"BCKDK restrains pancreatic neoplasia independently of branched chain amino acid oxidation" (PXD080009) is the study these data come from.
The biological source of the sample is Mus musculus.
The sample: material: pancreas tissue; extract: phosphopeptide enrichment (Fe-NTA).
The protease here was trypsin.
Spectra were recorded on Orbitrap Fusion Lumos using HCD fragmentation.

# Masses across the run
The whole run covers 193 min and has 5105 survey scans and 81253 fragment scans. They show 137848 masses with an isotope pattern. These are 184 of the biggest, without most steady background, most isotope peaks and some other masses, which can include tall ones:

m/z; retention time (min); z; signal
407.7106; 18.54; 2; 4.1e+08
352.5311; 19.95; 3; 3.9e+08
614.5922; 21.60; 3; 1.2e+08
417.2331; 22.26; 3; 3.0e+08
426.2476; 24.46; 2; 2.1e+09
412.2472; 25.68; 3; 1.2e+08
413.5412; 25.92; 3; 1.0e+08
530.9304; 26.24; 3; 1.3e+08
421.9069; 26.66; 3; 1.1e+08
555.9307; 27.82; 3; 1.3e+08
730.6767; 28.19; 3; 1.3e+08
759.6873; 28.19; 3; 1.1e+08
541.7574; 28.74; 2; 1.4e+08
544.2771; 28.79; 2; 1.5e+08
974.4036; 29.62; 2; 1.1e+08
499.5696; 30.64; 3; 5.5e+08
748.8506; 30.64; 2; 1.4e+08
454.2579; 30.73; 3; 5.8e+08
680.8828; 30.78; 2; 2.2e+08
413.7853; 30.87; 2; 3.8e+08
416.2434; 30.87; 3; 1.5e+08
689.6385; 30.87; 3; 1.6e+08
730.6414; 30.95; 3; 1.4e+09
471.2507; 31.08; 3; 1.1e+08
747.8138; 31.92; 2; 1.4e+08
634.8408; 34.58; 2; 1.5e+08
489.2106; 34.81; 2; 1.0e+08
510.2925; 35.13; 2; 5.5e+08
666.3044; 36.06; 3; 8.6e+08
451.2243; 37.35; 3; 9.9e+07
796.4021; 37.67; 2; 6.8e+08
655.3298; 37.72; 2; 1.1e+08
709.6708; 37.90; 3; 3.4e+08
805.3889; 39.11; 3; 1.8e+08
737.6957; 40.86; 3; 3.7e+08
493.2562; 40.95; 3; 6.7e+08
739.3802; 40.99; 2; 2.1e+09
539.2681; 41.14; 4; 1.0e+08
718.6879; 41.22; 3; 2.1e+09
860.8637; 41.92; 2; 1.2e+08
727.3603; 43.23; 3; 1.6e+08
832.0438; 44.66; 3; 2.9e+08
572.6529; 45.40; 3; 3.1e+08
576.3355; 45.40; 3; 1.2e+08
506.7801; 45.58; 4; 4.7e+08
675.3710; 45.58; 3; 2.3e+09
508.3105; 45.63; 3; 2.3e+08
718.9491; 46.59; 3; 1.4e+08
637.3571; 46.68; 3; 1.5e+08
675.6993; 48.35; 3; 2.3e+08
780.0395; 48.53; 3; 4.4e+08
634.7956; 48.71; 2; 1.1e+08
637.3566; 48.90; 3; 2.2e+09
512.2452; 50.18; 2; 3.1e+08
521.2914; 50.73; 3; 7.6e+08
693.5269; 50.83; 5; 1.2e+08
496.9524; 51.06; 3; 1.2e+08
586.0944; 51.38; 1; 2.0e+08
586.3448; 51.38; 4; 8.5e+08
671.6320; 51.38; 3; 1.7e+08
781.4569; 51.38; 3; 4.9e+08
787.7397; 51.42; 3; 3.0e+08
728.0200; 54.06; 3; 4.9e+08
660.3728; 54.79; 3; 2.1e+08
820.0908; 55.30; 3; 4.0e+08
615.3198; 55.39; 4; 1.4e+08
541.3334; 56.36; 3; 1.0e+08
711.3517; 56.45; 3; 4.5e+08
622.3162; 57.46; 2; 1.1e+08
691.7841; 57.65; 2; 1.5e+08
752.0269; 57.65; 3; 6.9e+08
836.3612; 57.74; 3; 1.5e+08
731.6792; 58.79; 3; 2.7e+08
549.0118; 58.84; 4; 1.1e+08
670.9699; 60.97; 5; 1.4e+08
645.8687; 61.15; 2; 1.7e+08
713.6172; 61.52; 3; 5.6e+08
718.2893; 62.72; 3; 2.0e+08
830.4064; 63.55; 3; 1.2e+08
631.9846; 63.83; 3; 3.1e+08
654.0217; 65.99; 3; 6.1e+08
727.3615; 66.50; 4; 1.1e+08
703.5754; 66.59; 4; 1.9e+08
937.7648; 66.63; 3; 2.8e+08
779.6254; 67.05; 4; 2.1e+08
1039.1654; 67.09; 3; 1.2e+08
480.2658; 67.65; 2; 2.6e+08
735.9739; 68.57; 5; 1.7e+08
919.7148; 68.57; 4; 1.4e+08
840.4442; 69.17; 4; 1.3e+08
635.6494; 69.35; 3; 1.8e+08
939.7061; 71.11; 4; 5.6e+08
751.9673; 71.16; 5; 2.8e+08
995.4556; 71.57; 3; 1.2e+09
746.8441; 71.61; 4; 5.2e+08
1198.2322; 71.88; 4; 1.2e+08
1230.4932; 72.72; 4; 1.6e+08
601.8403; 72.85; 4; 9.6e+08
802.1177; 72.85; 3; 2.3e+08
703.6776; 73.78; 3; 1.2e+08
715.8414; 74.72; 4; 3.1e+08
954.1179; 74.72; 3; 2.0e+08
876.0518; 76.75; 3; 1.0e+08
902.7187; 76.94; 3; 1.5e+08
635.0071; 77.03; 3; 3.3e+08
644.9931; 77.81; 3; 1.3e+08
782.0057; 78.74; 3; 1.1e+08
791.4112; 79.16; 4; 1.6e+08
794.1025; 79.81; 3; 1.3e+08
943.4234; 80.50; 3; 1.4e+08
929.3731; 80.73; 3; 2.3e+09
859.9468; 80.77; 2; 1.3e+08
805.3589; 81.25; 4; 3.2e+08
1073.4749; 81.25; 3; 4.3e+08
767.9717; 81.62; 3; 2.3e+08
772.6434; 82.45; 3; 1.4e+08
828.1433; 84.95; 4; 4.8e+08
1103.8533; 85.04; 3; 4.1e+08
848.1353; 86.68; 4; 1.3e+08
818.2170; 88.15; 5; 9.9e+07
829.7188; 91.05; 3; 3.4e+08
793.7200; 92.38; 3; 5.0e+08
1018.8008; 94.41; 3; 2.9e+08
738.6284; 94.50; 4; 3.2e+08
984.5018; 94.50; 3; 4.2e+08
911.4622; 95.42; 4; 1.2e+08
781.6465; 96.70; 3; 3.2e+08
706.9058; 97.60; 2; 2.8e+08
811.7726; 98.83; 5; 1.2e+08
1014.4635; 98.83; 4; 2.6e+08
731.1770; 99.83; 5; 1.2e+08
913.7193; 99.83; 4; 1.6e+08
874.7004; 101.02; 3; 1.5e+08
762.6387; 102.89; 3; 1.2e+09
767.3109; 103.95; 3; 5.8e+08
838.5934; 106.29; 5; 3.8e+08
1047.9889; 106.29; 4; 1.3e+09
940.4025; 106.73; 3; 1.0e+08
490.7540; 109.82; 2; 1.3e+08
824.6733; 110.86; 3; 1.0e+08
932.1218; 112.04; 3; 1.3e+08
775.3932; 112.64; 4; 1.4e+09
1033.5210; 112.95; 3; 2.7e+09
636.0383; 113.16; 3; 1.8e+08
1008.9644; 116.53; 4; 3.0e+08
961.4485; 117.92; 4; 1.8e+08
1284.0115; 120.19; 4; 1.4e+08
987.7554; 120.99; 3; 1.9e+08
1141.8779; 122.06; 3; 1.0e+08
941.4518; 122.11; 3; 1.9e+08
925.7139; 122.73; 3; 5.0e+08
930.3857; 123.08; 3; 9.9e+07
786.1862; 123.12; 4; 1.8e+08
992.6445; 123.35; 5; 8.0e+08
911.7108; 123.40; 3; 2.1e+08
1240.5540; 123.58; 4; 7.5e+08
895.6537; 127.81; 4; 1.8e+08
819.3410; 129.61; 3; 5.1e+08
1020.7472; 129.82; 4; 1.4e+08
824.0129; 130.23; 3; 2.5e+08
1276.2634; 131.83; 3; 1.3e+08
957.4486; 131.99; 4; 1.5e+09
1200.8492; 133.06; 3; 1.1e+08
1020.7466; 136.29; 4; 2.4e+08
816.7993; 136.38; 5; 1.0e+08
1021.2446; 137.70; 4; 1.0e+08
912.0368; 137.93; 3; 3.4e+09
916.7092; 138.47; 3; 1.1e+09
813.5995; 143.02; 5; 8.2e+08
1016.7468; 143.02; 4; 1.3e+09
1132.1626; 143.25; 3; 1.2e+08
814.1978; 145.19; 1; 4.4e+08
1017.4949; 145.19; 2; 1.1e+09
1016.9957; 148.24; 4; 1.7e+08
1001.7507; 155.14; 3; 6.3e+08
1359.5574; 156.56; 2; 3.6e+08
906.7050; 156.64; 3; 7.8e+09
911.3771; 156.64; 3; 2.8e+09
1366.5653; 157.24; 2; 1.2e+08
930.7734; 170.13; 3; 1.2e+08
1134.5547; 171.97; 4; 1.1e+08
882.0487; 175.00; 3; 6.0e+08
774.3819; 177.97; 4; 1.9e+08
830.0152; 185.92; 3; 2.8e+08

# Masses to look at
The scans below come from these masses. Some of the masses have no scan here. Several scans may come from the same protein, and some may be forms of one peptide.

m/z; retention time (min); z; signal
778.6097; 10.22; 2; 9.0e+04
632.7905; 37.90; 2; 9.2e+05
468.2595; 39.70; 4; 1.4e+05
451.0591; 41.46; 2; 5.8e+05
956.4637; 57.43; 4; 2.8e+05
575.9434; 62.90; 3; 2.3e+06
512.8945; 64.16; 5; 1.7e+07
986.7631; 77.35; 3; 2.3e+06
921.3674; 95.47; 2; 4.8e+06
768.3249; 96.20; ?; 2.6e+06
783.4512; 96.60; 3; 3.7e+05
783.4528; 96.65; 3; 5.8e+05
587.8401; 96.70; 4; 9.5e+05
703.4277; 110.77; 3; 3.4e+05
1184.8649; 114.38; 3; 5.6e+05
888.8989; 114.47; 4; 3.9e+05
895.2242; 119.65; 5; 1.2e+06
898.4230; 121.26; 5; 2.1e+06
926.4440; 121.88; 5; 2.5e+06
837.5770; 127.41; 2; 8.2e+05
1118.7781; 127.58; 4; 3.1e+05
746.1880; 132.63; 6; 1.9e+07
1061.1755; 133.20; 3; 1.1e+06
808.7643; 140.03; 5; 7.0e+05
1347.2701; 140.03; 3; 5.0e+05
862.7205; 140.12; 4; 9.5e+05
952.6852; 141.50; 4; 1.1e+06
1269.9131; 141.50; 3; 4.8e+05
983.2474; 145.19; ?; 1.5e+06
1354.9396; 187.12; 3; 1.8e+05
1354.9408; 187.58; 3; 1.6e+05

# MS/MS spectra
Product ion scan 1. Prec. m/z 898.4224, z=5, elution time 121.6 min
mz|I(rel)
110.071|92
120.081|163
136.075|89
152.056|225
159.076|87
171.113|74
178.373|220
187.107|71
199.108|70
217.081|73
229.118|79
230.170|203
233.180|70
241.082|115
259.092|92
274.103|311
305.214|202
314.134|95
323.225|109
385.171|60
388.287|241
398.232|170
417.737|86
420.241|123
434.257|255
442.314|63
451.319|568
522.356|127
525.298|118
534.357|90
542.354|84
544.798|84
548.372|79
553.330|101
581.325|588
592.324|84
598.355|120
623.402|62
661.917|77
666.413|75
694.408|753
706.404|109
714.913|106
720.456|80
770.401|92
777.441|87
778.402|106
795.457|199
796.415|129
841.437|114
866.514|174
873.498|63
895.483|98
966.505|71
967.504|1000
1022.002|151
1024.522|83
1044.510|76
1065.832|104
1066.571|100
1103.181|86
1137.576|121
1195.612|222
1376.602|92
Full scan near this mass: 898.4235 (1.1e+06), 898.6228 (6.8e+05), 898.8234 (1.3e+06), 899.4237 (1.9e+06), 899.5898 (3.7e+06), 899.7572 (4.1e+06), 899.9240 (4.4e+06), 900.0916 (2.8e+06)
Call: (tmtpro)-EFITGDVEPTDAES(ph)AWHSENEEEDK(tmtpro)LAGDM(ox)K(tmtpro)
Est. probability: 0.35
Alternative assignments: (tmtpro)-EFITGDVEPTDAESAWHS(ph)ENEEEDK(tmtpro)LAGDM(ox)K(tmtpro) [0.35]; (tmtpro)-EFITGDVEPT(ph)DAESAWHSENEEEDK(tmtpro)LAGDM(ox)K(tmtpro) [0.15]
Matched peaks, assuming the first: 110.071: immonium H; 120.081: immonium F; 159.076: int. TG; 171.113: int. PT-CO; 199.108: int. PT; 217.081: int. TD; 229.118: int. VE; 241.082: int. EE-H2O; 259.092: int. EE; 274.103: int. TGD; 305.214: intact tag; 314.134: int. PTD; 385.171: int. PTDA; 434.257: b1+; 451.319: y1+; 534.357: y2-CH4SO+; 553.330: a2+; 581.325: b2+; 598.355: y2+; 666.413: a3+; 694.408: b3+; 706.404: y4-CH4SO+; 770.401: y4+; 777.441: b4-H2O+; 795.457: b4+; 841.437: y5+; 967.504: b6+; 1066.571: b7+; 1195.612: b8+

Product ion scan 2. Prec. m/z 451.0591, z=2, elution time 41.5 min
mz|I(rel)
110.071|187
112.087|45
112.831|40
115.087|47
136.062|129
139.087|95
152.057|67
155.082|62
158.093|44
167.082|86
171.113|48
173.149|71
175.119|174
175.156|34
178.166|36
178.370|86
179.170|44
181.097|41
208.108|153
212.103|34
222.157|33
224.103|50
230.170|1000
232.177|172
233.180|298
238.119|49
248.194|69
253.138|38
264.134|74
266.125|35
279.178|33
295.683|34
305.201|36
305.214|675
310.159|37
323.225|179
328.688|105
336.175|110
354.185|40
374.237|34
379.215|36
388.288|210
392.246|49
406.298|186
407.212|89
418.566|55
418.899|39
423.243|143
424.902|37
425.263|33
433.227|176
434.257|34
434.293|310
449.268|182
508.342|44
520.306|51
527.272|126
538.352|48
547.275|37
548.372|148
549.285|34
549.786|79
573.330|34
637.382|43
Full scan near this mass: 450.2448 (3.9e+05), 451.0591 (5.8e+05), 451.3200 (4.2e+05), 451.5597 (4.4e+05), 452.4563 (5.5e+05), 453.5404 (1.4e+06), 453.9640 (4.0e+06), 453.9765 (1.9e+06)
Call: not identified

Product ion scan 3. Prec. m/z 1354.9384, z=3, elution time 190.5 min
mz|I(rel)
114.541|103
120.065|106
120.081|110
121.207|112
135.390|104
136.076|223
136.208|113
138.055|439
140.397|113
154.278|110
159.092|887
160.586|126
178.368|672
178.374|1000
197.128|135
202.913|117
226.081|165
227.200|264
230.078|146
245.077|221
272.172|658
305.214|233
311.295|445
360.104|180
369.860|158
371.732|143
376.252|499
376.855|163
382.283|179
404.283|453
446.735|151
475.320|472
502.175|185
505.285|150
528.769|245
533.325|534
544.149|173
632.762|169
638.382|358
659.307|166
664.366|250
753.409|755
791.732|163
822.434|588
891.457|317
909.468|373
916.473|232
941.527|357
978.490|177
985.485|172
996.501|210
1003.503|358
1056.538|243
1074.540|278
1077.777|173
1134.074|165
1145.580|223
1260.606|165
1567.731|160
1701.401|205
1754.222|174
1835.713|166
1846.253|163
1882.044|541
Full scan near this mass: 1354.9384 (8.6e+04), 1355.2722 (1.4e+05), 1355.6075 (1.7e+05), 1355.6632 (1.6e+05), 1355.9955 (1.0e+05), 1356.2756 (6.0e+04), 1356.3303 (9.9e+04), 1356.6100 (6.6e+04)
Call: (tmtpro)-AVYDYSAADEDEVSFQDGDTIVNVQQIDDGWMY
Est. probability: 0.90
Matched peaks: 120.081: immonium F; 136.076: immonium Y; 159.092: immonium W; 305.214: intact tag; 360.104: int. DED; 376.252: b1+; 475.320: b2+; 638.382: b3+; 753.409: b4+; 916.473: b5+; 985.485: b6-H2O+; 1003.503: b6+; 1056.538: b7-H2O+; 1074.540: b7+; 1145.580: b8+; 1260.606: b9+

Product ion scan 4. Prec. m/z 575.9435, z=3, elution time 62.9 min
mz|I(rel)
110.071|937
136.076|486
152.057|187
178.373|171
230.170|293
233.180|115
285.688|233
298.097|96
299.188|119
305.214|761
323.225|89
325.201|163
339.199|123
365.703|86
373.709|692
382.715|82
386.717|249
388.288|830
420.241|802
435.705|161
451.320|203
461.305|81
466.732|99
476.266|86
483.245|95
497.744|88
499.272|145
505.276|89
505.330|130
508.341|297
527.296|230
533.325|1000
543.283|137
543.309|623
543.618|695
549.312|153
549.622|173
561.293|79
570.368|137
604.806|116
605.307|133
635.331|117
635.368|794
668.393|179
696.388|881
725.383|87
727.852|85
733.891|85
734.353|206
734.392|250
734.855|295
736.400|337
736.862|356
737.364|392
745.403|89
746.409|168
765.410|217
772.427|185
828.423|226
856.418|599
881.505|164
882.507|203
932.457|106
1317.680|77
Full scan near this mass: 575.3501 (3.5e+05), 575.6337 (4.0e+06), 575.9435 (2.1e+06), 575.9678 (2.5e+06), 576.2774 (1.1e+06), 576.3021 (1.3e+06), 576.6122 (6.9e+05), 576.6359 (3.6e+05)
Call: (tmtpro)-DLYC(cam)HK(tmtpro)S(ph)D
Est. probability: 0.99
Matched peaks: 110.071: immonium H; 136.076: immonium Y; 305.214: intact tag; 386.717: y4-H3PO4++; 420.241: b1+; 435.705: y4++; 466.732: y5-H3PO4++; 505.330: a2+; 533.325: b2+; 543.283: precursor-H3PO4+++; 604.806: y7-H3PO4++; 605.307: y7-H3PO4++ iso1; 635.368: y3-H3PO4+; 668.393: a3+; 696.388: b3+; 737.364: int. HK(tmtpro)S(ph); 772.427: y4-H3PO4+; 828.423: a4+; 856.418: b4+; 932.457: y5-H3PO4+

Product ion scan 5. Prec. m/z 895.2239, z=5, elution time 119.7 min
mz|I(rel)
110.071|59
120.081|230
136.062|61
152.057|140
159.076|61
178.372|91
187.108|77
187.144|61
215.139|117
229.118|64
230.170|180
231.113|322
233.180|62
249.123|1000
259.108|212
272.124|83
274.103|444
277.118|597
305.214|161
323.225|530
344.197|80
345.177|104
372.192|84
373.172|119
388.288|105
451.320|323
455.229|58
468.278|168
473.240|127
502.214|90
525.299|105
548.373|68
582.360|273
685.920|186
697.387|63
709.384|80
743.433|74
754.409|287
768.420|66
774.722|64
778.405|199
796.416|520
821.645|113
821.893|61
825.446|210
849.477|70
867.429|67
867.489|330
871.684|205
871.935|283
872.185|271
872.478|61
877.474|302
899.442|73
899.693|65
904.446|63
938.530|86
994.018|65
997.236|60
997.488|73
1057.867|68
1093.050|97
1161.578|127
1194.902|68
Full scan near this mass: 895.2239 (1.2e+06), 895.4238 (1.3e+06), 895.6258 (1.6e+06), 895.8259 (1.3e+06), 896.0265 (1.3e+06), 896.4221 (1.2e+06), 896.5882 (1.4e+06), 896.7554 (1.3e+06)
Call: (tmtpro)-EFITGDVEPTDAESAWHS(ph)ENEEEDK(tmtpro)LAGDMK(tmtpro)
Est. probability: 0.65
Alternative assignments: (tmtpro)-EFIT(ph)GDVEPTDAESAWHSENEEEDK(tmtpro)LAGDMK(tmtpro) [0.20]; anything else [0.15]
Matched peaks, assuming the first: 110.071: immonium H; 120.081: immonium F; 272.124: int. GDV; 274.103: int. TGD; 305.214: intact tag; 373.172: int. TGDV; 451.320: y1+; 582.360: y2+; 685.920: y7++; 697.387: y3+; 743.433: y8++; 754.409: y4+; 825.446: y5+; 872.478: y10++; 938.530: y6+; 994.018: y12++; 1093.050: y14-H3PO4++; 1161.578: y15-H3PO4++

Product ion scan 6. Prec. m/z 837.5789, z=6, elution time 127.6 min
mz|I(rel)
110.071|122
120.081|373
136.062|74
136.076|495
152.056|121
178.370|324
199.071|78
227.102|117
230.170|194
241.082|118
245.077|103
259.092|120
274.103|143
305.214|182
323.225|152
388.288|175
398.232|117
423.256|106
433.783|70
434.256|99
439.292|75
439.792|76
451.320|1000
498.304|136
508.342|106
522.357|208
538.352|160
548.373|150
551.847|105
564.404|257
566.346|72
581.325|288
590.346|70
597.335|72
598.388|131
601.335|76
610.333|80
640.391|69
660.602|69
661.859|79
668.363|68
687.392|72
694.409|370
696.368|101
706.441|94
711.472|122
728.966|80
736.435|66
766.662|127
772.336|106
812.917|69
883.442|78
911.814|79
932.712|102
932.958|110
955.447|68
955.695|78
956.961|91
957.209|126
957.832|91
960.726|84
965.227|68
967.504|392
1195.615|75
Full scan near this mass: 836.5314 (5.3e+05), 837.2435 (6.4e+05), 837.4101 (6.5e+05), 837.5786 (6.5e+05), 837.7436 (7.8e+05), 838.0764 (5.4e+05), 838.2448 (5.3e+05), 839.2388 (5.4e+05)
Call: (tmtpro)-EFITGDVEPT(ph)DAESAWHSENEEEDK(tmtpro)LAGDMK(tmtpro)N(deam)K(tmtpro) selected as M+1
Est. probability: 0.30
Alternative assignments: (tmtpro)-EFITGDVEPTDAES(ph)AWHSENEEEDK(tmtpro)LAGDMK(tmtpro)NK(tmtpro) selected as M+2 [0.10]; (tmtpro)-EFITGDVEPTDAESAWHS(ph)ENEEEDK(tmtpro)LAGDMK(tmtpro)NK(tmtpro) selected as M+2 [0.10]; (tmtpro)-EFITGDVEPT(ph)DAESAWHSENEEEDK(tmtpro)LAGDMK(tmtpro)NK(tmtpro) selected as M+2 [0.05]; anything else [0.45]
Matched peaks, assuming the first: 110.071: immonium H; 120.081: immonium F; 274.103: int. TGD; 305.214: intact tag; 434.256: b1+; 451.320: y1+; 566.346: y2+; 581.325: b2+; 694.409: b3+; 967.504: b6+; 1195.615: b8+

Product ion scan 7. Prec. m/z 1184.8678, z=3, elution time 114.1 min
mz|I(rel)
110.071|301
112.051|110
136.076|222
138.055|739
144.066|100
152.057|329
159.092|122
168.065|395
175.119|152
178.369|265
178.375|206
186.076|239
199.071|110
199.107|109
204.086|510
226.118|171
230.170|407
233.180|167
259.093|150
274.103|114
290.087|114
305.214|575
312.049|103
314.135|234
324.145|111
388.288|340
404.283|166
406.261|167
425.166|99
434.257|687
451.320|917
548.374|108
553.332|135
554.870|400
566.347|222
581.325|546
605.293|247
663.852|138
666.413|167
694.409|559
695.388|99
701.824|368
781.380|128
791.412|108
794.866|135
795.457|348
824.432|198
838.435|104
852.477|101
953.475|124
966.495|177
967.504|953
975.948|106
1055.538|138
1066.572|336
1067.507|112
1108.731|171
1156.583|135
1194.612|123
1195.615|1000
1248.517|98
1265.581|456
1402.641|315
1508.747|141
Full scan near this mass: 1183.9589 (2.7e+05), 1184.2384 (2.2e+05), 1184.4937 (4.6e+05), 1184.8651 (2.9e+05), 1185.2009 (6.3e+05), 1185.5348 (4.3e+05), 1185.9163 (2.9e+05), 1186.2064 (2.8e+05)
Call: (tmtpro)-EFITGDVEPTDAESAWHS(ph)ENEEEDK(tmtpro)
Est. probability: 0.99
Matched peaks: 110.071: immonium H; 159.092: immonium W; 199.107: int. PT; 259.093: int. EE; 274.103: int. TGD; 305.214: intact tag; 314.135: int. PTD; 324.145: int. WH; 406.261: a1+; 434.257: b1+; 451.320: y1+; 553.332: a2+; 566.347: y2+; 581.325: b2+; 666.413: a3+; 694.409: b3+; 695.388: y3+; 701.824: y9-H3PO4++; 794.866: y10-H3PO4++; 795.457: b4+; 824.432: y4+; 852.477: b5+; 953.475: y5+; 967.504: b6+; 1066.572: b7+; 1067.507: y6+; 1195.615: b8+; 1265.581: y8-H3PO4+; 1402.641: y9-H3PO4+; 1508.747: b11+

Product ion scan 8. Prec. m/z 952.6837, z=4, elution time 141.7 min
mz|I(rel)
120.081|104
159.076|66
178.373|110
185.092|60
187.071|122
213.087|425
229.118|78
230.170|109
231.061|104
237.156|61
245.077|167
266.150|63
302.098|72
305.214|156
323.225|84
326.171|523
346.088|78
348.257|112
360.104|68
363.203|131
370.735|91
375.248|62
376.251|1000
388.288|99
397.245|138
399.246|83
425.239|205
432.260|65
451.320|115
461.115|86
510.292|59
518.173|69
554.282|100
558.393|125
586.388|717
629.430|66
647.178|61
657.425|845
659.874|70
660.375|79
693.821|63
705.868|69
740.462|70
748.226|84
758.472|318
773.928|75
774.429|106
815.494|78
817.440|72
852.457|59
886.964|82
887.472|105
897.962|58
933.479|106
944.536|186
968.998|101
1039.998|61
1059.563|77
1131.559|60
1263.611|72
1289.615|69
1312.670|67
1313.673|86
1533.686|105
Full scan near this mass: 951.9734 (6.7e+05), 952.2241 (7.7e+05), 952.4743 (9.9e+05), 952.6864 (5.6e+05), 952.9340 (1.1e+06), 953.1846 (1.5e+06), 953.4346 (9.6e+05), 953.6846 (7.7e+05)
Call: (tmtpro)-APLATGEDDDDEVPDLVENFDEAS(ph)K(tmtpro)NEAN
Est. probability: 0.90
Matched peaks: 120.081: immonium F; 159.076: int. TG; 185.092: int. PD-CO; 187.071: y2-NH3+; 213.087: int. PD; 229.118: int. EV; 231.061: int. DD; 245.077: int. ED; 302.098: int. GED; 305.214: intact tag; 326.171: int. EVP; 346.088: int. DDD; 348.257: a1+; 360.104: int. EDD; 376.251: b1+; 425.239: int. VPDL; 461.115: int. DDDD; 554.282: int. PDLVE; 558.393: a3+; 586.388: b3+; 629.430: a4+; 657.425: b4+; 740.462: b5-H2O+; 758.472: b5+; 815.494: b6+; 944.536: b7+; 1059.563: b8+; 1263.611: y9-H3PO4+; 1289.615: b10+; 1533.686: b12+

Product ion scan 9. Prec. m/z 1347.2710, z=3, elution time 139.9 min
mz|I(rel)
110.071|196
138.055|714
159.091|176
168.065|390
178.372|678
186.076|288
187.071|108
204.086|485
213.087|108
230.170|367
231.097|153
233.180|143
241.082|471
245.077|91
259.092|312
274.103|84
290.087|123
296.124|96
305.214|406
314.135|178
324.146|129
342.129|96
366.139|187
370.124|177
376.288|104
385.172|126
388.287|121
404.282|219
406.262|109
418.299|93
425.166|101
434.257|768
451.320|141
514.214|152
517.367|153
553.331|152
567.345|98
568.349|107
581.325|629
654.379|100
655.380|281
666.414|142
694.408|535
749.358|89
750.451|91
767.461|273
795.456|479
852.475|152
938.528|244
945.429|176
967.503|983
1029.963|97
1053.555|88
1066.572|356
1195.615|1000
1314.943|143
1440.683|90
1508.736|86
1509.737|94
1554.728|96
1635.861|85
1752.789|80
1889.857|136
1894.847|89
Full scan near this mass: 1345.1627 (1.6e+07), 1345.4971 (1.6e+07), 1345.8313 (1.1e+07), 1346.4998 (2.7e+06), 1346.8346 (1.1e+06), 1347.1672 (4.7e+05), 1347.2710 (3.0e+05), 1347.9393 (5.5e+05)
Compared with scan 7, the neutral mass is about 487.21 Da heavier. Shared peaks include scan 7's b2+, b3+, b4+, b5+, b6+, b7+, b8+ and b11+. Shifted by that mass: scan 7's y1+ to 938.528 (y6+ here), y2+ to 1053.555 (y7+ here), y5+ to 1440.683 (y10+ here), y6+ to 1554.728 (y11+ here).
Call: (tmtpro)-EFITGDVEPTDAESAWHS(ph)ENEEEDK(tmtpro)LAGDM
Est. probability: 0.98
Matched peaks: 110.071: immonium H; 159.091: immonium W; 187.071: int. DA; 231.097: int. EE-CO; 241.082: int. EE-H2O; 245.077: int. ED; 259.092: int. EE; 274.103: int. TGD; 296.124: int. PTD-H2O; 305.214: intact tag; 314.135: int. PTD; 324.146: int. WH; 385.172: int. PTDA; 406.262: a1+; 434.257: b1+; 514.214: int. PTDAE; 553.331: a2+; 581.325: b2+; 666.414: a3+; 694.408: b3+; 767.461: a4+; 795.456: b4+; 852.475: b5+; 938.528: y6+; 945.429: y14-H3PO4++; 967.503: b6+; 1053.555: y7+; 1066.572: b7+; 1195.615: b8+; 1440.683: y10+; 1508.736: b11+; 1509.737: b11+ iso1; 1554.728: y11+; 1752.789: y13-H3PO4+; 1889.857: y14-H3PO4+

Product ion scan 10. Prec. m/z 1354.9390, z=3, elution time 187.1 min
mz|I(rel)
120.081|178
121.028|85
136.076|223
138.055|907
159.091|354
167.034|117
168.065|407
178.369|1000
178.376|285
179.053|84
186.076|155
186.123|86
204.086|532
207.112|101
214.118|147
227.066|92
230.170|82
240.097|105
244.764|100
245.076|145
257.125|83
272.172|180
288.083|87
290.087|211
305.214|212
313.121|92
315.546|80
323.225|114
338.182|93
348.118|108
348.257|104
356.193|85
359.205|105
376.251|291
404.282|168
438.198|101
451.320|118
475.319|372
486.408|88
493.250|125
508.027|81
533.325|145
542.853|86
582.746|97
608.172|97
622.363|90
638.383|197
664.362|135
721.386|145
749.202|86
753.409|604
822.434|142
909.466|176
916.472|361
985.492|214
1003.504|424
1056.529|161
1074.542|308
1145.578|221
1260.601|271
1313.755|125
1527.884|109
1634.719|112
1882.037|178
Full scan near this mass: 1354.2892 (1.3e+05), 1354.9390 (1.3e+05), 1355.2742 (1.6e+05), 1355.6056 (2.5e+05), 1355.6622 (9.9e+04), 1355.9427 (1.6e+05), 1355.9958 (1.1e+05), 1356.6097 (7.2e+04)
Same precursor as scan 3, but 3 min earlier. The peaks in common include scan 3's b2+, b3+, b4+, b5+, b6+, b7+, b8+ and b9+.
Call: (tmtpro)-AVYDYSAADEDEVSFQDGDTIVNVQQIDDGWMY
Est. probability: 0.90
Matched peaks: 120.081: immonium F; 136.076: immonium Y; 159.091: immonium W; 288.083: int. DGD; 305.214: intact tag; 313.121: y2+; 348.257: a1+; 356.193: int. VQQ; 376.251: b1+; 475.319: b2+; 638.383: b3+; 753.409: b4+; 916.472: b5+; 985.492: b6-H2O+; 1003.504: b6+; 1056.529: b7-H2O+; 1074.542: b7+; 1145.578: b8+; 1260.601: b9+

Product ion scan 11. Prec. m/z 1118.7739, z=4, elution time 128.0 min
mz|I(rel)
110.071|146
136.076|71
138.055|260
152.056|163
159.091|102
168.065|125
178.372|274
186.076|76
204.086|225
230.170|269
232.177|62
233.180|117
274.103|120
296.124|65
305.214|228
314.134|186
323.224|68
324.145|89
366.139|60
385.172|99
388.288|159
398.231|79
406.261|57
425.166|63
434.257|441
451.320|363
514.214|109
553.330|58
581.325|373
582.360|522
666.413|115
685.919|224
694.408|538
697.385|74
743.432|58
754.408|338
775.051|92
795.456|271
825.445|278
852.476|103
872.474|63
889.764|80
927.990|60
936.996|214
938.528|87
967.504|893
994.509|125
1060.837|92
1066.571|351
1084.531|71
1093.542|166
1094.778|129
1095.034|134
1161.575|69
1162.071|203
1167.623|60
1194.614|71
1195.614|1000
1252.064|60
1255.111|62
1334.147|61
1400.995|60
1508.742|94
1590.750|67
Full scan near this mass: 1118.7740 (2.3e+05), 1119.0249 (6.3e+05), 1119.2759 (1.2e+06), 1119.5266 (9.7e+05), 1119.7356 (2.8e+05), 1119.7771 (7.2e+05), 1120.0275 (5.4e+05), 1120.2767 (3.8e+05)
Against scan 9, this peptide measures about 432.28 Da heavier. Recurring here: scan 9's b2+, b3+, b4+, b5+, b6+, b7+, b8+ and b11+.
Call: (tmtpro)-EFITGDVEPTDAESAWHS(ph)ENEEEDK(tmtpro)LAGDMK(tmtpro)
Est. probability: 0.75
Alternative assignments: (tmtpro)-EFITGDVEPTDAES(ph)AWHSENEEEDK(tmtpro)LAGDMK(tmtpro) [0.20]
Matched peaks, assuming the first: 110.071: immonium H; 159.091: immonium W; 274.103: int. TGD; 296.124: int. PTD-H2O; 305.214: intact tag; 314.134: int. PTD; 324.145: int. WH; 385.172: int. PTDA; 406.261: a1+; 434.257: b1+; 451.320: y1+; 514.214: int. PTDAE; 553.330: a2+; 581.325: b2+; 582.360: y2+; 666.413: a3+; 685.919: y7++; 694.408: b3+; 697.385: y3+; 743.432: y8++; 754.408: y4+; 795.456: b4+; 825.445: y5+; 852.476: b5+; 872.474: y10++; 927.990: y11-H2O++; 936.996: y11++; 938.528: y6+; 967.504: b6+; 1066.571: b7+; 1161.575: y15-H3PO4++; 1167.623: a8+; 1195.614: b8+; 1508.742: b11+

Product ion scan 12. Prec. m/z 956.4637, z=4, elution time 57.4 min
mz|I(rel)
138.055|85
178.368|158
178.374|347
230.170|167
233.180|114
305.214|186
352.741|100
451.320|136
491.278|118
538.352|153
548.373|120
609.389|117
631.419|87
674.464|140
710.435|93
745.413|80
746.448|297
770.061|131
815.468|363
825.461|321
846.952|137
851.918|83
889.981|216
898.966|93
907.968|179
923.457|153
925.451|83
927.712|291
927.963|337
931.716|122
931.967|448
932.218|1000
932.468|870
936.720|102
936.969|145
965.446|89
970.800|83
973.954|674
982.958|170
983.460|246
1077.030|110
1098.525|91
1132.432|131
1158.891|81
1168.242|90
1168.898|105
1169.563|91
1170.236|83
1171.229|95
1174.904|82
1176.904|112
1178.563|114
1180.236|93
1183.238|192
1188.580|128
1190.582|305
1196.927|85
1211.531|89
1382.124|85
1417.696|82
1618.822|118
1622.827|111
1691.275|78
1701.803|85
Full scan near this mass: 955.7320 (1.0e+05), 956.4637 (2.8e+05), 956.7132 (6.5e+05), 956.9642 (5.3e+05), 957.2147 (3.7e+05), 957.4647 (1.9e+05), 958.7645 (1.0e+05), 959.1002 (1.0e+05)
Call: (tmtpro)-GLRDS(ph)PSSSEDREEDEPSSRPVTSQTASK(tmtpro)
Est. probability: 0.70
Alternative assignments: (tmtpro)-GLRDSPSS(ph)SEDREEDEPSSRPVTSQTASK(tmtpro) [0.05]; (tmtpro)-GLRDSPS(ph)SSEDREEDEPSSRPVTSQTASK(tmtpro) [0.05]; (tmtpro)-GLRDSPSSS(ph)EDREEDEPSSRPVTSQTASK(tmtpro) [0.05]
Matched peaks, assuming the first: 305.214: intact tag; 451.320: y1+; 538.352: y2+; 609.389: y3+; 631.419: b3+; 710.435: y4+; 746.448: b4+; 770.061: y18+++; 815.468: b5-H3PO4+; 825.461: y13++; 851.918: b13-H3PO4++; 889.981: y14++; 931.967: precursor-H3PO4++++; 932.218: precursor-H3PO4++++ iso1; 932.468: precursor-H3PO4++++ iso2; 970.800: y24+++; 973.954: b15-H3PO4++; 1417.696: b11-H3PO4+

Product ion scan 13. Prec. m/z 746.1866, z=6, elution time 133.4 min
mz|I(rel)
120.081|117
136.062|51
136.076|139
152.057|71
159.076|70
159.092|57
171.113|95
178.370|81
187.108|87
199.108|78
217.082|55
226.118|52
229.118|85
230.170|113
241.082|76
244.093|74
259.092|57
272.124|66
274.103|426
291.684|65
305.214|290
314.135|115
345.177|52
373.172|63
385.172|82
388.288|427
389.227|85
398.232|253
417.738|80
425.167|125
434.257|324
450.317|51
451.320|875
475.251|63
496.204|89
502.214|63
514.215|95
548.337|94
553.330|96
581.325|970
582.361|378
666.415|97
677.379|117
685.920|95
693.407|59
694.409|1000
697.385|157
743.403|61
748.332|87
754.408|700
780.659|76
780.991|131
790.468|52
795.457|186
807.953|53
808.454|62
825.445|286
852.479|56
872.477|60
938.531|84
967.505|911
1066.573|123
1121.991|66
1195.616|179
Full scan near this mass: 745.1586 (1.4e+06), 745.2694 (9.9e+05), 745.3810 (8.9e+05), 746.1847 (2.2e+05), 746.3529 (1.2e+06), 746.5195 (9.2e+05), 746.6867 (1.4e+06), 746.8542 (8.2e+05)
Call: (tmtpro)-EFITGDVEPTDAES(ph)AWHSENEEEDK(tmtpro)LAGDMK(tmtpro)
Est. probability: 0.40
Alternative assignments: (tmtpro)-EFITGDVEPTDAESAWHS(ph)ENEEEDK(tmtpro)LAGDMK(tmtpro) [0.35]; (tmtpro)-EFITGDVEPT(ph)DAESAWHSENEEEDK(tmtpro)LAGDMK(tmtpro) [0.20]
Matched peaks, assuming the first: 120.081: immonium F; 159.076: int. TG; 159.092: immonium W; 171.113: int. PT-CO; 199.108: int. PT; 217.082: int. TD; 229.118: int. VE; 241.082: int. EE-H2O; 244.093: int. EN; 259.092: int. EE; 272.124: int. GDV; 274.103: int. TGD; 291.684: y2++; 305.214: intact tag; 314.135: int. PTD; 373.172: int. TGDV; 385.172: int. PTDA; 434.257: b1+; 451.320: y1+; 514.215: int. PTDAE; 548.337: int. DK(tmtpro); 553.330: a2+; 581.325: b2+; 582.361: y2+; 666.415: a3+; 677.379: int. EDK(tmtpro); 685.920: y7++; 694.409: b3+; 697.385: y3+; 754.408: y4+; 790.468: int. EDK(tmtpro)L; 795.457: b4+; 807.953: y9++; 808.454: y9++ iso1; 825.445: y5+; 852.479: b5+; 872.477: y10++; 938.531: y6+; 967.505: b6+; 1066.573: b7+; 1195.616: b8+

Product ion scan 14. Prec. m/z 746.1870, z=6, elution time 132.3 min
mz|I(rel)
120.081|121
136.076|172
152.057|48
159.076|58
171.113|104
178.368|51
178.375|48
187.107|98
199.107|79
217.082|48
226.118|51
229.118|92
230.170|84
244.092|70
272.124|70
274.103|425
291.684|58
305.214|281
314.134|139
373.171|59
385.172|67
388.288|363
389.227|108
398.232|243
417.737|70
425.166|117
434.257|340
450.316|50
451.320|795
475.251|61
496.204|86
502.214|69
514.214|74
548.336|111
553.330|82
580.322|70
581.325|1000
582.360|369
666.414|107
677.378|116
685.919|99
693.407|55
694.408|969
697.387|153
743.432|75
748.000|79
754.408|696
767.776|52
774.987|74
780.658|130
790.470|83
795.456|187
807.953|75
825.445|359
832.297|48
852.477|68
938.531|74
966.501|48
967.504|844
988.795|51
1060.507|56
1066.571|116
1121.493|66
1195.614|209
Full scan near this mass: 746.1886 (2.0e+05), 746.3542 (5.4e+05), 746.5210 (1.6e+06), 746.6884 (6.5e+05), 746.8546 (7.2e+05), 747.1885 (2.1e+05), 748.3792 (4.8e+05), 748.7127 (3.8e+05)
Call: (tmtpro)-EFITGDVEPTDAES(ph)AWHSENEEEDK(tmtpro)LAGDMK(tmtpro)
Est. probability: 0.40
Alternative assignments: (tmtpro)-EFITGDVEPTDAESAWHS(ph)ENEEEDK(tmtpro)LAGDMK(tmtpro) [0.35]; (tmtpro)-EFITGDVEPT(ph)DAESAWHSENEEEDK(tmtpro)LAGDMK(tmtpro) [0.20]
Matched peaks, assuming the first: 120.081: immonium F; 159.076: int. TG; 171.113: int. PT-CO; 199.107: int. PT; 217.082: int. TD; 229.118: int. VE; 244.092: int. EN; 272.124: int. GDV; 274.103: int. TGD; 291.684: y2++; 305.214: intact tag; 314.134: int. PTD; 373.171: int. TGDV; 385.172: int. PTDA; 434.257: b1+; 451.320: y1+; 514.214: int. PTDAE; 548.336: int. DK(tmtpro); 553.330: a2+; 581.325: b2+; 582.360: y2+; 666.414: a3+; 677.378: int. EDK(tmtpro); 685.919: y7++; 694.408: b3+; 697.387: y3+; 743.432: y8++; 754.408: y4+; 795.456: b4+; 807.953: y9++; 825.445: y5+; 852.477: b5+; 938.531: y6+; 967.504: b6+; 988.795: y20+++; 1066.571: b7+; 1195.614: b8+

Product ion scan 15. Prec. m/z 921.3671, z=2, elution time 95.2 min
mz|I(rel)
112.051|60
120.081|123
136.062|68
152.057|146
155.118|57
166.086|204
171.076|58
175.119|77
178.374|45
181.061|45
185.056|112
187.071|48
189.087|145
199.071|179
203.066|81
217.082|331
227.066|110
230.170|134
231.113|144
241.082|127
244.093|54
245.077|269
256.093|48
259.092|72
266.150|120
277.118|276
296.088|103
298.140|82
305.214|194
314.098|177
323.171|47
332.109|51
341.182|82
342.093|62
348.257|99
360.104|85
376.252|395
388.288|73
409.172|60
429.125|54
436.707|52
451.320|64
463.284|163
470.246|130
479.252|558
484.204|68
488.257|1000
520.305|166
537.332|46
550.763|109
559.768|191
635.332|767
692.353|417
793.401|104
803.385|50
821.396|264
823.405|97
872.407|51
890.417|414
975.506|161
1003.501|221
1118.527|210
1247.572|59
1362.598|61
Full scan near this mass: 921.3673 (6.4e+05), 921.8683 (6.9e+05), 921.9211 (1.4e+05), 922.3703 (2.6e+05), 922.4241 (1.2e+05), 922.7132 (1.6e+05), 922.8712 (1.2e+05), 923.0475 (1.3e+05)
Call: (tmtpro)-ASGDGES(ph)LDEDSEF
Est. probability: 0.99
Matched peaks: 120.081: immonium F; 166.086: y1+; 277.118: y2-H2O+; 305.214: intact tag; 314.098: int. EDS-H2O; 332.109: int. EDS; 342.093: int. DED-H2O; 348.257: a1+; 360.104: int. DED; 376.252: b1+; 463.284: b2+; 520.305: b3+; 635.332: b4+; 692.353: b5+; 793.401: a6+; 803.385: b6-H2O+; 821.396: b6+; 890.417: b7-H3PO4+; 1003.501: b8-H3PO4+; 1118.527: b9-H3PO4+; 1247.572: b10-H3PO4+; 1362.598: b11-H3PO4+

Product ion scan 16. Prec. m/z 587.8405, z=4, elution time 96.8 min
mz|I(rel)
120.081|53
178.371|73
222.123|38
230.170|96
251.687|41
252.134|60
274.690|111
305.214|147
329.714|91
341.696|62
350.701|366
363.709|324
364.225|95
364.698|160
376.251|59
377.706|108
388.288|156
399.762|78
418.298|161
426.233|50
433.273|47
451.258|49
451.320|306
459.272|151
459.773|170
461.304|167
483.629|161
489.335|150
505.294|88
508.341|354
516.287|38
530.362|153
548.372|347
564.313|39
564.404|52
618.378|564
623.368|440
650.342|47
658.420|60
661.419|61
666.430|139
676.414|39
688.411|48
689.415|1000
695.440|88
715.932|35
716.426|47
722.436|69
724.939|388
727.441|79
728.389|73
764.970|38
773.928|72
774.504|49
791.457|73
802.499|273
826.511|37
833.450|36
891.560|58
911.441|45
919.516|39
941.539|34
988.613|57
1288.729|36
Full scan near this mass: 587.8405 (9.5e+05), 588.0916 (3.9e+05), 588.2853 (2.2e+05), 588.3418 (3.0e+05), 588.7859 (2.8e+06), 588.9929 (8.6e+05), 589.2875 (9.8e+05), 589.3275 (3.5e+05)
Call: (tmtpro)-LAEALPK(tmtpro)QS(ph)VDGK(tmtpro)
Est. probability: 0.99
Matched peaks: 305.214: intact tag; 418.298: b1+; 451.320: y1+; 489.335: b2+; 508.341: y2+; 516.287: y8+++; 530.362: int. PK(tmtpro); 618.378: b3+; 623.368: y3+; 658.420: int. PK(tmtpro)Q; 661.419: a4+; 666.430: b7++; 676.414: y7-H3PO4++; 689.415: b4+; 722.436: y4+; 724.939: y8-H3PO4++; 764.970: b9-H3PO4++; 773.928: y8++; 774.504: a5+; 791.457: y5-H3PO4+; 802.499: b5+; 919.516: y6-H3PO4+

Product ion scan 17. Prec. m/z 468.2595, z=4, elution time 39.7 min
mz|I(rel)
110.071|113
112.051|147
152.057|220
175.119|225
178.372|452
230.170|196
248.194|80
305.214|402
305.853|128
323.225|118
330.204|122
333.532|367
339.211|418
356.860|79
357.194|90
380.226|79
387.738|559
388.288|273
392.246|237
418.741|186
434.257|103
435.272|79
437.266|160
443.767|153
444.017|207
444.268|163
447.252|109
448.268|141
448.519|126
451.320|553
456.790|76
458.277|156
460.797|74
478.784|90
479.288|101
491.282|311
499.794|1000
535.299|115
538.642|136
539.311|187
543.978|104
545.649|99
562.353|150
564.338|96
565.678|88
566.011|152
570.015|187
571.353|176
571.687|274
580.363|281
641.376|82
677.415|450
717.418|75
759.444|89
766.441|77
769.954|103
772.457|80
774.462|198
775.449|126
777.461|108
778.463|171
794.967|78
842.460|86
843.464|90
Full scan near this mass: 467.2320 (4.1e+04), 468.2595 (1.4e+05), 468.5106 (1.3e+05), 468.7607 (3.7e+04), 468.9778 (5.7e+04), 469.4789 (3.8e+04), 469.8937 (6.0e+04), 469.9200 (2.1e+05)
Call: (tmtpro)-SPGGRRT(ph)PPEK(tmtpro)
Est. probability: 0.99
Matched peaks: 305.214: intact tag; 305.853: b6+++; 330.204: y3-H2O++; 339.211: y3++; 380.226: b5++; 387.738: y4++; 392.246: b1+; 443.767: precursor-H3PO4++++; 444.017: precursor-H3PO4++++ iso1; 444.268: precursor-H3PO4++++ iso2; 451.320: y1+; 458.277: b6++; 499.794: b7-H3PO4++; 562.353: y2-H2O+; 580.363: y2+; 677.415: y3+; 759.444: b5+; 774.462: y4+

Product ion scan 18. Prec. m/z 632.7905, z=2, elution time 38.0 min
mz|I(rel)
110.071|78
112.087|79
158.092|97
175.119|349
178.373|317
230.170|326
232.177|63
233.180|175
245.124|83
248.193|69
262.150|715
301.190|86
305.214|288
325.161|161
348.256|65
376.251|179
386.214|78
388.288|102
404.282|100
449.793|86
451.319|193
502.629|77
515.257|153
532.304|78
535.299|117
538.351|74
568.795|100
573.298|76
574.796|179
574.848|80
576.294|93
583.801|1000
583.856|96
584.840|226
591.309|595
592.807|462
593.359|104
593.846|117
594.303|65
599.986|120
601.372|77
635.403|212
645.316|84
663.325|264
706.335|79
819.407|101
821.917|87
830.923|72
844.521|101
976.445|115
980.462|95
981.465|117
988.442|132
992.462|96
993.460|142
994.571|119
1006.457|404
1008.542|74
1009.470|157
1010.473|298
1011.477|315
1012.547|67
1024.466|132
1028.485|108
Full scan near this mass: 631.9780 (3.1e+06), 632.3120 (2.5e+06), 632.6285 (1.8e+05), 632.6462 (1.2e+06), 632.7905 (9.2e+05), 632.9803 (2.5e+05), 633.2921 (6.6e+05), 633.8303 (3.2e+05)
Call: (tmtpro)-S(ph)SDSLESR
Est. probability: 0.50
Alternative assignments: (tmtpro)-SS(ph)DSLESR [0.45]; (tmtpro)-SSDS(ph)LESR [0.05]
Matched peaks, assuming the first: 112.087: immonium R-NH3; 158.092: y1-NH3+; 175.119: y1+; 245.124: y2-NH3+; 262.150: y2+; 305.214: intact tag; 573.298: y5-H2O+; 576.294: b3-H3PO4+; 583.801: precursor-H3PO4++; 591.309: y5+; 663.325: b4-H3PO4+; 706.335: y6+

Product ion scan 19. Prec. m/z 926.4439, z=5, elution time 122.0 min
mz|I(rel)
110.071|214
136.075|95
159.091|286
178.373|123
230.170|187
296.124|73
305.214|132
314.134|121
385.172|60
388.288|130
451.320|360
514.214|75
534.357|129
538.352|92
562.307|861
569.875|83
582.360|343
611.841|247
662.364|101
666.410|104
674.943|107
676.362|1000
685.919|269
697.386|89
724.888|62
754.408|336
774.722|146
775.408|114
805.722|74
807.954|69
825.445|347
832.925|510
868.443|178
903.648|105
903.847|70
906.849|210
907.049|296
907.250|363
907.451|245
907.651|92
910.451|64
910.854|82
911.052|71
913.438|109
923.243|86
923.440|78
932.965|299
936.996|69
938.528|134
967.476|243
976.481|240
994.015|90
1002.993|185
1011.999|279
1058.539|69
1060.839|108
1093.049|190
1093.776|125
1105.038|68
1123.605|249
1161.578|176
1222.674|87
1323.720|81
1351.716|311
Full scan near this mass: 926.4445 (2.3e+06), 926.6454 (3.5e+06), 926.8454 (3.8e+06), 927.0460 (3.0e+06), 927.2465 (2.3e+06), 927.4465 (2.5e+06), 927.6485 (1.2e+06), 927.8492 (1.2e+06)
Call: (tmtpro)-REFITGDVEPTDAESAWHS(ph)ENEEEDK(tmtpro)LAGDMK(tmtpro)
Est. probability: 0.98
Matched peaks: 110.071: immonium H; 159.091: immonium W; 296.124: int. PTD-H2O; 305.214: intact tag; 314.134: int. PTD; 385.172: int. PTDA; 451.320: y1+; 514.214: int. PTDAE; 562.307: b7++; 582.360: y2+; 611.841: b8++; 676.362: b9++; 685.919: y7++; 697.386: y3+; 724.888: b10++; 754.408: y4+; 775.408: b11++; 807.954: y9++; 825.445: y5+; 832.925: b12++; 868.443: b13++; 906.849: precursor-H3PO4^5; 907.049: precursor-H3PO4^5 iso1; 907.250: precursor-H3PO4^5 iso2; 907.451: precursor-H3PO4^5 iso3; 932.965: b14++; 936.996: y11++; 938.528: y6+; 967.476: b15-H2O++; 976.481: b15++; 994.015: y12++; 1002.993: b16-H2O++; 1011.999: b16++; 1058.539: y13++; 1093.049: y14-H3PO4++; 1105.038: b17++; 1123.605: b7+; 1161.578: y15-H3PO4++; 1222.674: b8+; 1323.720: a9+; 1351.716: b9+

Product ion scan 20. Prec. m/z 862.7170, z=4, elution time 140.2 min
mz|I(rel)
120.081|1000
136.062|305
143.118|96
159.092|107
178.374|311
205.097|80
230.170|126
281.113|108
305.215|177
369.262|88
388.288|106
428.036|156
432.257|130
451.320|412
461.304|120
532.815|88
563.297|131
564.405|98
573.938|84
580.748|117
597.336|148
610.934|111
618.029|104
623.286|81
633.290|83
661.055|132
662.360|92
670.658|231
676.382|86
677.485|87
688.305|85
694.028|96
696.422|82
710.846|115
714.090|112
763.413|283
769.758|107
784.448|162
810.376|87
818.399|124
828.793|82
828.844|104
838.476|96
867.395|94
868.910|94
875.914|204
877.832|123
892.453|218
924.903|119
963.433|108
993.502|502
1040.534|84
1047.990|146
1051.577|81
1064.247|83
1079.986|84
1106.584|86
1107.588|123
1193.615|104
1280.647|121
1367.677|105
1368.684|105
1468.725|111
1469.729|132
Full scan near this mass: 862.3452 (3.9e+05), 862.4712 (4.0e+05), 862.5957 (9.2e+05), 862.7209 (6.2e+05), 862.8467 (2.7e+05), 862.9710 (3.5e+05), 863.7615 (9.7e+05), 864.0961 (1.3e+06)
Call: (tmtpro)-K(tmtpro)TT(ph)K(tmtpro)ESLAQTSSSITESLMGISR
Est. probability: 0.40
Alternative assignments: (tmtpro)-K(tmtpro)TTK(tmtpro)ES(ph)LAQTSSSITESLMGISR [0.30]; (tmtpro)-K(tmtpro)T(ph)TK(tmtpro)ESLAQTSSSITESLMGISR [0.30]
Matched peaks, assuming the first: 305.215: intact tag; 369.262: b1++; 432.257: y4+; 461.304: b3-H3PO4++; 563.297: y5+; 618.029: b8+++; 676.382: y6+; 763.413: y7+; 892.453: y8+; 993.502: y9+; 1106.584: y10+; 1193.615: y11+; 1280.647: y12+; 1367.677: y13+; 1368.684: y13+ iso1; 1468.725: y14+; 1469.729: y14+ iso1

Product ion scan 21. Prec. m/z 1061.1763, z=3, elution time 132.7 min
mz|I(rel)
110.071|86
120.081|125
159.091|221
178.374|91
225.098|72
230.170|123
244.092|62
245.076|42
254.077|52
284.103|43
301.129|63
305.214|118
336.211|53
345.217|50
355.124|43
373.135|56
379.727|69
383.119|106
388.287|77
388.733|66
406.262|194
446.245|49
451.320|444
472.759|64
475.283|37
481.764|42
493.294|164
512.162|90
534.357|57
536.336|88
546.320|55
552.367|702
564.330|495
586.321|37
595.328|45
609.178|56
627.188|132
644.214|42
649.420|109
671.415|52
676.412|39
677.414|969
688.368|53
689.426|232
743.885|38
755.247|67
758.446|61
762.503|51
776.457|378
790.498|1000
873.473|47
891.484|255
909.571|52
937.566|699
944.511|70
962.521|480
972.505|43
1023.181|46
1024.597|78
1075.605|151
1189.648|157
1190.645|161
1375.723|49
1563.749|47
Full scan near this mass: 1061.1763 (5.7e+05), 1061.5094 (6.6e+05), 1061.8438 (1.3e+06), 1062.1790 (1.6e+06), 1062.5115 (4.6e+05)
Call: (tmtpro)-TSAP(ox)VY(ph)QQPQQQQMTSSYGGYK(tmtpro)
Est. probability: 0.40
Alternative assignments: (tmtpro)-TSAPVY(ph)QQPQQQQM(ox)TSSYGGYK(tmtpro) [0.10]; anything else [0.50]
Matched peaks, assuming the first: 305.214: intact tag; 336.211: y3++; 406.262: b1+; 446.245: y5++; 451.320: y1+; 475.283: b2-H2O+; 493.294: b2+; 536.336: a3+; 546.320: b3-H2O+; 564.330: b3+; 671.415: y3+; 758.446: b5-H2O+; 776.457: b5+; 891.484: y5+

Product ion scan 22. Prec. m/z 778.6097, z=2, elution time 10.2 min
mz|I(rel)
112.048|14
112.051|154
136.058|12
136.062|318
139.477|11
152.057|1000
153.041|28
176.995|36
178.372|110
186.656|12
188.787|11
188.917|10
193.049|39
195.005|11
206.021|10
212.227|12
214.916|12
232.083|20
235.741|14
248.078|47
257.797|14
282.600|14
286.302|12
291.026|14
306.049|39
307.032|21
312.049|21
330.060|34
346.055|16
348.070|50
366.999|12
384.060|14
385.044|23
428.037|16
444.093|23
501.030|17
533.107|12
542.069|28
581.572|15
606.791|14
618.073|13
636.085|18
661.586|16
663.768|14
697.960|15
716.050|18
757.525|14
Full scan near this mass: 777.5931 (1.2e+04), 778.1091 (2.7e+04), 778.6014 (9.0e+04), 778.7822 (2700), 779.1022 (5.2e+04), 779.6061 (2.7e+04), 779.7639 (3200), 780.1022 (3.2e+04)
Call: not identified

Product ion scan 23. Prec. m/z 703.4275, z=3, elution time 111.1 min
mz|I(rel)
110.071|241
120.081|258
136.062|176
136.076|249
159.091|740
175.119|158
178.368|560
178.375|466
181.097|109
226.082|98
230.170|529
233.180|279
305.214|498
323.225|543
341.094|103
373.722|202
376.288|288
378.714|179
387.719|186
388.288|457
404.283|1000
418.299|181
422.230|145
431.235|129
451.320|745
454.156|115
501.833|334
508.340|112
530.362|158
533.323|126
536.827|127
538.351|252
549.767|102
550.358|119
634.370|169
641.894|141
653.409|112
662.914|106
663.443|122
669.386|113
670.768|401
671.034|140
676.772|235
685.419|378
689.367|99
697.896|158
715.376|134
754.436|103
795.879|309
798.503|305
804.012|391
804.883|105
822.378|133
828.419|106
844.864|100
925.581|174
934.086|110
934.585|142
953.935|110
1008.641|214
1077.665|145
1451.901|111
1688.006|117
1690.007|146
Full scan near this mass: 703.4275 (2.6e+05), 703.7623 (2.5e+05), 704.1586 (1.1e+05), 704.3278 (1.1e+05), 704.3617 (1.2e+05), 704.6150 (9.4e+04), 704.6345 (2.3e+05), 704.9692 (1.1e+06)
Call: (tmtpro)-VPK(tmtpro)S(ph)PIIFSK(tmtpro)
Est. probability: 0.99
Matched peaks: 120.081: immonium F; 305.214: intact tag; 376.288: a1+; 404.283: b1+; 451.320: y1+; 501.833: b4-H3PO4++; 538.351: y2+; 550.358: b5-H3PO4++; 663.443: b7-H3PO4++; 670.768: precursor-H3PO4+++; 685.419: y3+; 798.503: y4+; 804.012: y9-H3PO4++; 1008.641: y6+; 1077.665: y7-H3PO4+

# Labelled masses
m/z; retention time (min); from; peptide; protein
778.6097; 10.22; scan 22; not assigned; -
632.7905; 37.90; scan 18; (tmtpro)-S(ph)SDSLESR (site uncertain); Tor1aip1
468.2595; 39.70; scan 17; (tmtpro)-SPGGRRT(ph)PPEK(tmtpro); Tor1aip1
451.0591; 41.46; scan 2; not assigned; -
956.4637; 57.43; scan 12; (tmtpro)-GLRDS(ph)PSSSEDREEDEPSSRPVTSQTASK(tmtpro) (site uncertain); Tor1aip1
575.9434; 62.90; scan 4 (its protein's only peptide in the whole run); (tmtpro)-DLYC(cam)HK(tmtpro)S(ph)D; Creb1 (rests on one peptide)
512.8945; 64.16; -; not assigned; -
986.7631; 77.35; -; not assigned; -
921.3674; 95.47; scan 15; (tmtpro)-ASGDGES(ph)LDEDSEF; Nap1l4
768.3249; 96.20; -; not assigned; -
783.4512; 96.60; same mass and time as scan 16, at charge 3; (tmtpro)-LAEALPK(tmtpro)QS(ph)VDGK(tmtpro); Btf3
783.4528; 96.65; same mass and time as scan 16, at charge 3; (tmtpro)-LAEALPK(tmtpro)QS(ph)VDGK(tmtpro); Btf3
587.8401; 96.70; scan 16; (tmtpro)-LAEALPK(tmtpro)QS(ph)VDGK(tmtpro); Btf3
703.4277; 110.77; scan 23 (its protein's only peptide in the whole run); (tmtpro)-VPK(tmtpro)S(ph)PIIFSK(tmtpro); Fahd2a (rests on one peptide)
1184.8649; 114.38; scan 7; (tmtpro)-EFITGDVEPTDAESAWHS(ph)ENEEEDK(tmtpro); Nap1l4
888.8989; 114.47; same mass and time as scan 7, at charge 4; (tmtpro)-EFITGDVEPTDAESAWHS(ph)ENEEEDK(tmtpro); Nap1l4
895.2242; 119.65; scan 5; (tmtpro)-EFITGDVEPTDAESAWHS(ph)ENEEEDK(tmtpro)LAGDMK(tmtpro) (site uncertain); Nap1l4
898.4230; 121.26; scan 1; (tmtpro)-EFITGDVEPTDAES(ph)AWHSENEEEDK(tmtpro)LAGDM(ox)K(tmtpro) (site uncertain); Nap1l4
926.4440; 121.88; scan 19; (tmtpro)-REFITGDVEPTDAESAWHS(ph)ENEEEDK(tmtpro)LAGDMK(tmtpro); Nap1l4
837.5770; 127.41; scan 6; (tmtpro)-EFITGDVEPT(ph)DAESAWHSENEEEDK(tmtpro)LAGDMK(tmtpro)N(deam)K(tmtpro) selected as M+1 (only a guess); Nap1l4, if the peptide is right
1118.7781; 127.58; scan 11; (tmtpro)-EFITGDVEPTDAESAWHS(ph)ENEEEDK(tmtpro)LAGDMK(tmtpro) (site uncertain); Nap1l4
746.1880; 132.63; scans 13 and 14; (tmtpro)-EFITGDVEPTDAES(ph)AWHSENEEEDK(tmtpro)LAGDMK(tmtpro) (site uncertain); Nap1l4
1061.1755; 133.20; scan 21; (tmtpro)-TSAP(ox)VY(ph)QQPQQQQMTSSYGGYK(tmtpro) (only a guess); Lasp1, if the peptide is right
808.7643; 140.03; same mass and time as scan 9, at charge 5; (tmtpro)-EFITGDVEPTDAESAWHS(ph)ENEEEDK(tmtpro)LAGDM; Nap1l4
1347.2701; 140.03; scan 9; (tmtpro)-EFITGDVEPTDAESAWHS(ph)ENEEEDK(tmtpro)LAGDM; Nap1l4
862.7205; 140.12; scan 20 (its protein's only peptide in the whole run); (tmtpro)-K(tmtpro)TT(ph)K(tmtpro)ESLAQTSSSITESLMGISR (site uncertain); Bnip1 (rests on one peptide)
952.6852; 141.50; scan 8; (tmtpro)-APLATGEDDDDEVPDLVENFDEAS(ph)K(tmtpro)NEAN; Btf3
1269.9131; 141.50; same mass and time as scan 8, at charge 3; (tmtpro)-APLATGEDDDDEVPDLVENFDEAS(ph)K(tmtpro)NEAN; Btf3
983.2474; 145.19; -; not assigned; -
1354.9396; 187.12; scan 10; (tmtpro)-AVYDYSAADEDEVSFQDGDTIVNVQQIDDGWMY; Lasp1
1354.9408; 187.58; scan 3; (tmtpro)-AVYDYSAADEDEVSFQDGDTIVNVQQIDDGWMY; Lasp1

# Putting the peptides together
- Scans 1, 5, 7, 9, 11, 13, 14, 15 and 19: 5 peptides of Nucleosome assembly protein 1-like 4 (Nap1l4, Q78ZA7). These scans cover residues 107-138 and 298-311 of its 375 residues. Scan 6 may belong here too.
- Scans 8 and 16: 2 peptides of Transcription factor BTF3 (Btf3, Q64152). These scans cover residues 163-204 of its 204 residues.
- Scans 12, 17 and 18: 3 peptides of Torsin-1A-interacting protein 1 (Tor1aip1, Q921T2). These scans cover residues 79-89, 147-175 and 252-259 of its 595 residues.